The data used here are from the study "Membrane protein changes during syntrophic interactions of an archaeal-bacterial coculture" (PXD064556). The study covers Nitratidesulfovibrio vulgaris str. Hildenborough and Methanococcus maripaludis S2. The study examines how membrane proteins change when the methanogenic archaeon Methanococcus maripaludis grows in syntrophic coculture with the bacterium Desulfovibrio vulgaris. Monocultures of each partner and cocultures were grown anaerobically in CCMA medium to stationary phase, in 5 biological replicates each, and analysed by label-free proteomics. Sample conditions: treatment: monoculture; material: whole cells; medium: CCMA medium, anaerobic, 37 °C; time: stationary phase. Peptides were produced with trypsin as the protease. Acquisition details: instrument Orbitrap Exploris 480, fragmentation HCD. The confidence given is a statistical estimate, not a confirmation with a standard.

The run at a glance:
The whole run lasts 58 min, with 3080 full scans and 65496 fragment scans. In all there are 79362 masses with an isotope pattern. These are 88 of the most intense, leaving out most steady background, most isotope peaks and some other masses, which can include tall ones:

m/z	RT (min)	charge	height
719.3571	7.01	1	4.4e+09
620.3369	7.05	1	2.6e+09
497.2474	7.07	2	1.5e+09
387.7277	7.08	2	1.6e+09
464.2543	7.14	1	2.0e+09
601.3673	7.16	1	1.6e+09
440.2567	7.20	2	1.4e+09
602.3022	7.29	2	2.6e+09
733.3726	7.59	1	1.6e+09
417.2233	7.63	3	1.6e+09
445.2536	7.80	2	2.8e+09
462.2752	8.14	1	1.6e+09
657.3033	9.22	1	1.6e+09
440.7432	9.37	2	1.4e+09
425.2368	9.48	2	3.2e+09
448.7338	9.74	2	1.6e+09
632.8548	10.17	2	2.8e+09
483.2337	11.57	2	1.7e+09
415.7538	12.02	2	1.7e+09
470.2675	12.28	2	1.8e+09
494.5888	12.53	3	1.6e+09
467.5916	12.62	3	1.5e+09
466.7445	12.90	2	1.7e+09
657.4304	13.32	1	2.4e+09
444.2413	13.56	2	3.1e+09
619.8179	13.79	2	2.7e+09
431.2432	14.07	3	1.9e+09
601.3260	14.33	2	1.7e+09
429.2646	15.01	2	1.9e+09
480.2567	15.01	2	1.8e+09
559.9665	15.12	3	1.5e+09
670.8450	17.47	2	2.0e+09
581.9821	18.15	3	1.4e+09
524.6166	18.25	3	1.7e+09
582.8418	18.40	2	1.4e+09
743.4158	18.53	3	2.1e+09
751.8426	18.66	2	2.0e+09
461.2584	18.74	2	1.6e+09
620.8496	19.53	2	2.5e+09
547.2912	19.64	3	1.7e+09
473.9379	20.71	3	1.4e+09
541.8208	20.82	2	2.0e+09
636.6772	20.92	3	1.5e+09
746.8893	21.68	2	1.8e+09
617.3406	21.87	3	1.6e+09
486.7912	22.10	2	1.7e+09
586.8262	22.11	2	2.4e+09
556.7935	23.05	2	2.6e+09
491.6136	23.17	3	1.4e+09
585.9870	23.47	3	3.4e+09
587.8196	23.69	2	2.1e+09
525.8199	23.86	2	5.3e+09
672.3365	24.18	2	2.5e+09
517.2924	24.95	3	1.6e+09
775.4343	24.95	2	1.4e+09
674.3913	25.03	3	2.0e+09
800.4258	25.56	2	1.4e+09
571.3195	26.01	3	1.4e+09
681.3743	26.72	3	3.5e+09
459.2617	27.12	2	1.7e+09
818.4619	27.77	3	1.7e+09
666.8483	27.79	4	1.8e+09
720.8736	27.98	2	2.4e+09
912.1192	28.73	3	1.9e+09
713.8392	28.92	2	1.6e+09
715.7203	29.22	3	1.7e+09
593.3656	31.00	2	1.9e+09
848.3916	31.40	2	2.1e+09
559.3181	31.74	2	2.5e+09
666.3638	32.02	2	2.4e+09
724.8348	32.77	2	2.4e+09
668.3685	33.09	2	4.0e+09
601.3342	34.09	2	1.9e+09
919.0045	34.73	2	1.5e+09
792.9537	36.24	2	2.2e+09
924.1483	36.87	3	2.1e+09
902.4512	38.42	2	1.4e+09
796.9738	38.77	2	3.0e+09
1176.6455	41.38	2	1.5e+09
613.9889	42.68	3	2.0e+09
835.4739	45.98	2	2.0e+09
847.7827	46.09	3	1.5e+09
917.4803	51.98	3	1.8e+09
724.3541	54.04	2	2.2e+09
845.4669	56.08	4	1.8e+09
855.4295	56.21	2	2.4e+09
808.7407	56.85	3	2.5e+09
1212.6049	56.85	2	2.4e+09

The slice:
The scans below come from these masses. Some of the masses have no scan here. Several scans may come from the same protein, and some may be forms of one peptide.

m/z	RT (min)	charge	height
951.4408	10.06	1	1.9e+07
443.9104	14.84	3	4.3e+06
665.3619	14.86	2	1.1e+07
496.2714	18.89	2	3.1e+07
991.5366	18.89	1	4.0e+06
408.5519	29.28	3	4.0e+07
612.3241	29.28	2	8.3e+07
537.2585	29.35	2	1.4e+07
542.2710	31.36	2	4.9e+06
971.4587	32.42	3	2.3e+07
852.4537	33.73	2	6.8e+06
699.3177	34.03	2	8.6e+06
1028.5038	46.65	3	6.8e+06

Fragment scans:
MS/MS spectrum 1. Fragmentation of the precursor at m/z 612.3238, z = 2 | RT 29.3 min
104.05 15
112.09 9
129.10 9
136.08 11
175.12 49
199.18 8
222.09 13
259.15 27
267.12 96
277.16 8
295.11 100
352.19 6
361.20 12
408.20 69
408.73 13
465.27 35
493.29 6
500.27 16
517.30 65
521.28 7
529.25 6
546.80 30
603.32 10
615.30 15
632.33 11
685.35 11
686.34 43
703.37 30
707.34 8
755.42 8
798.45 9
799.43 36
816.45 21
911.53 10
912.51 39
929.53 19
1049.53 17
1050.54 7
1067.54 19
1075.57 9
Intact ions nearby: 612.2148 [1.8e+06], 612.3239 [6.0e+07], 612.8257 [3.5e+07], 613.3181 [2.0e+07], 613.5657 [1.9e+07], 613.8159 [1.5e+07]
Annotated peaks: 175.12 = y_1 +R; 517.30 = y_3 +WR; 632.33 = y_4 +D; 703.37 = y_5 +A; 352.19 = y_5^2; 816.45 = y_6 +I; 408.73 = y_6^2; 929.53 = y_7 +L; 465.27 = y_7^2; 546.80 = y_8^2 +Y; 295.11 = b_2 +MY; 408.20 = b_3 +L; 521.28 = b_4 +I; 707.34 = b_6 +AD; 1049.53 = b_8 +WR; 500.27 = y_3-NH3; 615.30 = y_4-NH3; 685.35 = y_5-H2O; 686.34 = y_5-NH3; 799.43 = y_6-NH3; 911.53 = y_7-H2O; 912.51 = y_7-NH3; 1075.57 = y_8-NH3; 267.12 = a_2; 493.29 = a_4; 603.32 = parent-H2O^2; 277.16 = internal YL; 529.25 = internal ADWR; 104.05 = immonium M; 112.09 = immonium R-NH3; 136.08 = immonium Y
Sequences that fit:
1. MYLIADWRR | near certain, 99%

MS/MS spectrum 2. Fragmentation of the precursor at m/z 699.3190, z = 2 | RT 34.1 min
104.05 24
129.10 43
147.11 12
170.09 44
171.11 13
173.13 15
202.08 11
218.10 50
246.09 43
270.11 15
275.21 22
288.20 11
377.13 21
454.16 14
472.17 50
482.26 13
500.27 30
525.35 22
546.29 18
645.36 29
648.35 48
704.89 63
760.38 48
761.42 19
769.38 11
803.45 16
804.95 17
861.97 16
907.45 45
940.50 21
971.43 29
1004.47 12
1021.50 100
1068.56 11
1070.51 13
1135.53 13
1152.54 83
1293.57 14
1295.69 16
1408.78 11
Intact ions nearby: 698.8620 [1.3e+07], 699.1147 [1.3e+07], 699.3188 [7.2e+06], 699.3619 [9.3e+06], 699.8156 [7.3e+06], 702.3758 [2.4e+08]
Annotated peaks: 288.20 = y_2 +LR; 546.29 = y_4 +EE; 645.36 = y_5 +V; 760.38 = y_6 +D; 907.45 = y_7 +F; 1021.50 = y_8 +N; 1152.54 = y_9 +M; 246.09 = b_2 +NM; 377.13 = b_3 +M; 1004.47 = y_8-NH3; 218.10 = a_2; 104.05 = immonium M
Sequences that fit:
1. NMMNFDVEELR | near certain, 99%
Likely also present: LGLTDPGDSDVNSILGGIQHYDHLKK, 4+, precursor 698.86. Ions: 147.11 = y_1; 171.11 = b_2; 275.21 = y_2; 500.27 = b_5; 525.35 = y_4; 769.38 = b_8; 803.45 = y_6; 940.50 = y_7; 971.43 = b_10; 1068.56 = y_8; 1070.51 = b_11; 1295.69 = y_11; 1408.78 = y_12

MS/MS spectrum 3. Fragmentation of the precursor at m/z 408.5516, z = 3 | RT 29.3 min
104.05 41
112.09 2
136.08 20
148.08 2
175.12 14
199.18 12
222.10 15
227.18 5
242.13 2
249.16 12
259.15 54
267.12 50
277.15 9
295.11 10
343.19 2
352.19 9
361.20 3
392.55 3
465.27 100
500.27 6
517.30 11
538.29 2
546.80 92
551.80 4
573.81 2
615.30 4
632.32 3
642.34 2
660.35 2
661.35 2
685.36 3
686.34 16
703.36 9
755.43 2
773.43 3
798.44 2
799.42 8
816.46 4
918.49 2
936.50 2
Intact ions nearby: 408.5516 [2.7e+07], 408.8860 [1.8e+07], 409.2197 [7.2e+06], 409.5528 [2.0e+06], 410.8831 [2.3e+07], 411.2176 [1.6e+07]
The same neutral mass as scan 1, at another charge and at about the same time. Shared peaks include that scan's b_2, y_1, y_3, y_4, y_5, y_5^2, y_7^2 and y_8^2.
Annotated peaks: 175.12 = y_1 +R; 517.30 = y_3 +WR; 259.15 = y_3^2; 632.32 = y_4 +D; 703.36 = y_5 +A; 352.19 = y_5^2; 465.27 = y_7^2 +LI; 546.80 = y_8^2 +Y; 295.11 = b_2 +MY; 500.27 = y_3-NH3; 615.30 = y_4-NH3; 685.36 = y_5-H2O; 686.34 = y_5-NH3; 798.44 = y_6-H2O; 799.42 = y_6-NH3; 538.29 = y_8-NH3^2; 267.12 = a_2; 199.18 = internal LI-CO; 227.18 = internal LI; 249.16 = internal YL-CO; 277.15 = internal YL; 343.19 = internal WR; 104.05 = immonium M; 112.09 = immonium R-NH3; 136.08 = immonium Y
Sequences that fit:
1. MYLIADWRR | near certain, 99%

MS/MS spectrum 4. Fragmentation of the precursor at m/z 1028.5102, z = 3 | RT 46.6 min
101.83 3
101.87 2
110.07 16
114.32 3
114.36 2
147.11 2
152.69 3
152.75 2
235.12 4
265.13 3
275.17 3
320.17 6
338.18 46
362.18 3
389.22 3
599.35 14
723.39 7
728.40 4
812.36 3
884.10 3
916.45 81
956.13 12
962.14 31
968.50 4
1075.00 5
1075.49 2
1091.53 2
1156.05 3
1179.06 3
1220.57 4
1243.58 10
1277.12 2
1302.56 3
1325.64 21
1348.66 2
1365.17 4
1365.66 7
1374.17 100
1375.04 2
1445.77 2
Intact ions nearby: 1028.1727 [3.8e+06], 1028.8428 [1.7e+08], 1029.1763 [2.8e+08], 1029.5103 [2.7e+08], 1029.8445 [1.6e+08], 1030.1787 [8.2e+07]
Annotated peaks: no ion series assigned
Sequences that fit: unidentified

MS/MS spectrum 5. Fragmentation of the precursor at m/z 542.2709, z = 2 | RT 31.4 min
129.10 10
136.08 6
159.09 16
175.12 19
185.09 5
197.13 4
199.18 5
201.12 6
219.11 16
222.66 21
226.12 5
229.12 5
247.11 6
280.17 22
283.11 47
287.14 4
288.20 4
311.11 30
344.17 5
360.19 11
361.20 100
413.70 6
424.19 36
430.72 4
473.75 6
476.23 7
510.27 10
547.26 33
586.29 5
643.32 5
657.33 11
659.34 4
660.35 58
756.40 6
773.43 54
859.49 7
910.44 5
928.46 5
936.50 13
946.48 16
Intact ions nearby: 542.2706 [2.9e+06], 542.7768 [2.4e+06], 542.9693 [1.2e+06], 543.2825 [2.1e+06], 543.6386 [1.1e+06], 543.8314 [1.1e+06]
Annotated peaks: 175.12 = y_1 +R; 361.20 = y_2 +W; 476.23 = y_3 +D; 547.26 = y_4 +A; 660.35 = y_5 +I; 773.43 = y_6 +L; 936.50 = y_7 +Y; 311.11 = b_2 +M[Oxidation]Y; 424.19 = b_3 +L; 344.17 = y_2-NH3; 643.32 = y_5-NH3; 756.40 = y_6-NH3; 247.11 = b_2-CH4SO; 360.19 = b_3-CH4SO; 659.34 = b_6-CH4SO; 283.11 = a_2; 510.27 = parent-CH4SO^2; 136.08 = immonium Y; 159.09 = immonium W
Sequences that fit:
1. M[Oxidation]YLIADWR | near certain, 99%

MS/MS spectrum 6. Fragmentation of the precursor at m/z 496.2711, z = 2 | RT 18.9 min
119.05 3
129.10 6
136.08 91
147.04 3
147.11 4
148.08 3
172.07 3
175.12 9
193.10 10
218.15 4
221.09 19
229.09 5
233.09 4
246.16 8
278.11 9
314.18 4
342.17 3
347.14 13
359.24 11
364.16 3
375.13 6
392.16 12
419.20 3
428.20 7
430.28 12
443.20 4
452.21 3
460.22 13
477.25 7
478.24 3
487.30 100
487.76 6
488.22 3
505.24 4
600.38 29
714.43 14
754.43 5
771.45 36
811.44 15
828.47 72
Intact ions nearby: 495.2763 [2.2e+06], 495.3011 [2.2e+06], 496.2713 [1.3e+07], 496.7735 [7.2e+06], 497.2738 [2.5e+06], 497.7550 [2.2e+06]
Annotated peaks: 175.12 = y_1 +R; 246.16 = y_2 +A; 359.24 = y_3 +I; 430.28 = y_4 +A; 487.30 = y_5 +G; 600.38 = y_6 +L; 714.43 = y_7 +N; 771.45 = y_8 +G; 828.47 = y_9 +G; 221.09 = b_2 +YG; 278.11 = b_3 +G; 392.16 = b_4 +N; 505.24 = b_5 +L; 754.43 = y_8-NH3; 811.44 = y_9-NH3; 375.13 = b_4-NH3; 488.22 = b_5-NH3; 193.10 = a_2; 364.16 = a_4; 477.25 = a_5; 487.76 = parent-NH3^2; 172.07 = internal GN; 229.09 = internal GGN; 136.08 = immonium Y
Sequences that fit:
1. YGGNLGAIAR | near certain, 99%

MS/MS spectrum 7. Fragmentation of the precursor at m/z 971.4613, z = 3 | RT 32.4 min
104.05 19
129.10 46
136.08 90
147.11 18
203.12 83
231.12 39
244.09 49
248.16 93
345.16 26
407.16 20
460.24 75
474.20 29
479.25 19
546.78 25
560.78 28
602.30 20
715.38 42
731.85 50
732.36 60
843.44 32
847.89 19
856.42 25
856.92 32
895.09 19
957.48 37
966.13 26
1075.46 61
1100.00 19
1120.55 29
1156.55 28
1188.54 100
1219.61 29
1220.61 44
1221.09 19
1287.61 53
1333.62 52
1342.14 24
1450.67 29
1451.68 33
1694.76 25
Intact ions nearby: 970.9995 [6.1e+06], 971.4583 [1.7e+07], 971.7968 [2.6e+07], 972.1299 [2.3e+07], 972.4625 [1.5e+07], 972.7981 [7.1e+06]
Annotated peaks: no ion series assigned
Sequences that fit: unknown

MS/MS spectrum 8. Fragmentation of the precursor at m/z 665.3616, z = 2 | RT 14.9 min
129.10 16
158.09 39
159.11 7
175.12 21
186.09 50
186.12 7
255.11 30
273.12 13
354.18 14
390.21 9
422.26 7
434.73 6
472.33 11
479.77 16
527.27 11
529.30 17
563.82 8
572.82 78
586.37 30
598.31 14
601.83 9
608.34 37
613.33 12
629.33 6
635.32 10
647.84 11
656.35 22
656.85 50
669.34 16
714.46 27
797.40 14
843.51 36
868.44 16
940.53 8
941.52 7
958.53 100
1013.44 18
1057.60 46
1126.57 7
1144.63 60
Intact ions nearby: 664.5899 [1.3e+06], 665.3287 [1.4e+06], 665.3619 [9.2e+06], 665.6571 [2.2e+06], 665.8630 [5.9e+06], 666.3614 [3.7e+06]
Annotated peaks: 175.12 = y_1 +R; 472.33 = y_4 +ALL; 586.37 = y_5 +N; 714.46 = y_6 +K; 843.51 = y_7 +E; 422.26 = y_7^2; 958.53 = y_8 +D; 479.77 = y_8^2; 1057.60 = y_9 +V; 529.30 = y_9^2; 1144.63 = y_10 +S; 572.82 = y_10^2; 608.34 = y_11^2 +A; 186.09 = b_2 +NA; 273.12 = b_3 +S; 940.53 = y_8-H2O; 563.82 = y_10-H2O^2; 255.11 = b_3-H2O; 354.18 = b_4-H2O; 158.09 = a_2; 656.35 = parent-H2O^2; 656.85 = parent-NH3^2
Sequences that fit:
1. NASVDEKNALLR | near certain, 99%

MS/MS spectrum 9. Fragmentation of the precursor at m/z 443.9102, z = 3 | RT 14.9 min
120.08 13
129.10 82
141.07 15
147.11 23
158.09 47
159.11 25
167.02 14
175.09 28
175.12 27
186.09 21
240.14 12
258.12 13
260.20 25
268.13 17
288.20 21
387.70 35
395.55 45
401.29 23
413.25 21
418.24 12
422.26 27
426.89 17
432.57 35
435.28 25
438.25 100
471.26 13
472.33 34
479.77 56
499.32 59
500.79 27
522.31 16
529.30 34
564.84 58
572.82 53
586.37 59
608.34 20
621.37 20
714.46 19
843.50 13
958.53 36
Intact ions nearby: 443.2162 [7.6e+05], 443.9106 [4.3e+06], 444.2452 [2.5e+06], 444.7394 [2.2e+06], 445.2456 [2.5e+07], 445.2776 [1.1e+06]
Same neutral mass as scan 8, in a different charge state and at about the same time. Recurring here: scan 8's y_5, y_6, y_7, y_7^2, y_8, y_8^2, y_10^2 and y_11^2.
Annotated peaks: 175.12 = y_1 +R; 288.20 = y_2 +L; 401.29 = y_3 +L; 472.33 = y_4 +A; 586.37 = y_5 +N; 714.46 = y_6 +K; 843.50 = y_7 +E; 422.26 = y_7^2; 958.53 = y_8 +D; 479.77 = y_8^2; 572.82 = y_10^2 +SV; 608.34 = y_11^2 +A; 186.09 = b_2 +NA; 413.25 = y_7-H2O^2; 471.26 = y_8-NH3^2; 158.09 = a_2
Sequences that fit:
1. NASVDEKNALLR | near certain, 99%

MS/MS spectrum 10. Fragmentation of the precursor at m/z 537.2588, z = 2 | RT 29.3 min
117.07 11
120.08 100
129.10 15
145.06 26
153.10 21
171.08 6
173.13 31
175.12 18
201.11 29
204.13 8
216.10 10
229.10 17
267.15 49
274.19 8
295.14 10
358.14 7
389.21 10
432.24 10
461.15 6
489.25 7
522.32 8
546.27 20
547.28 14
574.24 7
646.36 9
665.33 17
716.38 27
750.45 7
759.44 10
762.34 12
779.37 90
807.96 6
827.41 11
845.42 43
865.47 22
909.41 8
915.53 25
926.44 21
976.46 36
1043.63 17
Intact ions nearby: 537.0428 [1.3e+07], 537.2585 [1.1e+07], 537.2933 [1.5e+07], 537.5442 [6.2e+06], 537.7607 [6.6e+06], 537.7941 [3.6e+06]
Annotated peaks: 175.12 = y_1 +R; 389.21 = y_3 +VD; 665.33 = y_5 +EF; 779.37 = y_6 +N; 926.44 = y_7 +F; 295.14 = b_2 +FF; 762.34 = y_6-NH3; 909.41 = y_7-NH3; 267.15 = a_2; 120.08 = immonium F
Sequences that fit:
1. FFNEFVDR | near certain, 99%
Likely also present: SGASIDDTELIKGVLVDKER, 4+, precursor 537.04. Ions: 145.06 = b_2; 216.10 = b_3; 547.28 = y_4; 646.36 = y_5; 759.44 = y_6; 915.53 = y_8; 1043.63 = y_9

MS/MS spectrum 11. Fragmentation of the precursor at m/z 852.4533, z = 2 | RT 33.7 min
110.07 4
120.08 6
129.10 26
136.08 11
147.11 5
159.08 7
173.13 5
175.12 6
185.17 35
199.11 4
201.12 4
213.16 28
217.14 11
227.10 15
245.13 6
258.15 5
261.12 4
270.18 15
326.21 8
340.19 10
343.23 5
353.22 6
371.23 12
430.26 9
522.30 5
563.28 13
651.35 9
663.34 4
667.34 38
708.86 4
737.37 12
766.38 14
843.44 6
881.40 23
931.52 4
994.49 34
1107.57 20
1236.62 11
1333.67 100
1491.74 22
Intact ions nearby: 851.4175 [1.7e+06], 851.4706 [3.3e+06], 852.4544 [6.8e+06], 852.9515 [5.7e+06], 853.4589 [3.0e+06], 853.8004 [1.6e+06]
Annotated peaks: 175.12 = y_1 +R; 522.30 = y_4 +AYI; 651.35 = y_5 +E; 766.38 = y_6 +D; 881.40 = y_7 +D; 994.49 = y_8 +L; 1107.57 = y_9 +I; 1236.62 = y_10 +E; 1333.67 = y_11 +P; 667.34 = y_11^2; 1491.74 = y_13 +GT; 213.16 = b_2 +IV; 270.18 = b_3 +G; 371.23 = b_4 +T; 737.37 = y_13-H2O^2; 353.22 = b_4-H2O; 185.17 = a_2; 343.23 = a_4; 843.44 = parent-H2O^2; 159.08 = internal GT; 199.11 = internal TP; 227.10 = internal PE; 258.15 = internal VGT; 340.19 = internal PEI; 136.08 = immonium Y
Sequences that fit:
1. IVGTPEILDDEAYIR | near certain, 99%

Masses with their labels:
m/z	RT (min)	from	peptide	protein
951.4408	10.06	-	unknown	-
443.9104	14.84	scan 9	NASVDEKNALLR	rRNA methyltransferase related protein (Q6M0D7)
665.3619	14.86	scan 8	NASVDEKNALLR	rRNA methyltransferase related protein (Q6M0D7)
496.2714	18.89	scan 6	YGGNLGAIAR	rRNA methyltransferase related protein (Q6M0D7)
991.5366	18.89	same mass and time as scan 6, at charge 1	YGGNLGAIAR	rRNA methyltransferase related protein (Q6M0D7)
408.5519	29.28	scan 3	MYLIADWRR	aspS
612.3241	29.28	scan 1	MYLIADWRR	aspS
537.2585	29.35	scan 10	FFNEFVDR	rRNA methyltransferase related protein (Q6M0D7)
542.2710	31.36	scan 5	M[Oxidation]YLIADWR	aspS
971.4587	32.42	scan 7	unknown	-
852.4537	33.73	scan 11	IVGTPEILDDEAYIR	rRNA methyltransferase related protein (Q6M0D7)
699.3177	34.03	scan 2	NMMNFDVEELR	rRNA methyltransferase related protein (Q6M0D7)
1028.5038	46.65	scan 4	unknown	-

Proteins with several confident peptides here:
- Scans 1, 3 and 5: 2 peptides of Aspartate--tRNA(Asp/Asn) ligase (aspS, Q6LWU0). These scans cover residues 1-9 of its 438 residues.
- Scans 2, 6, 8, 9, 10 and 11: 5 peptides of rRNA methyltransferase related protein (MMP0334, Q6M0D7). These scans cover residues 12-47 and 172-191 of its 234 residues.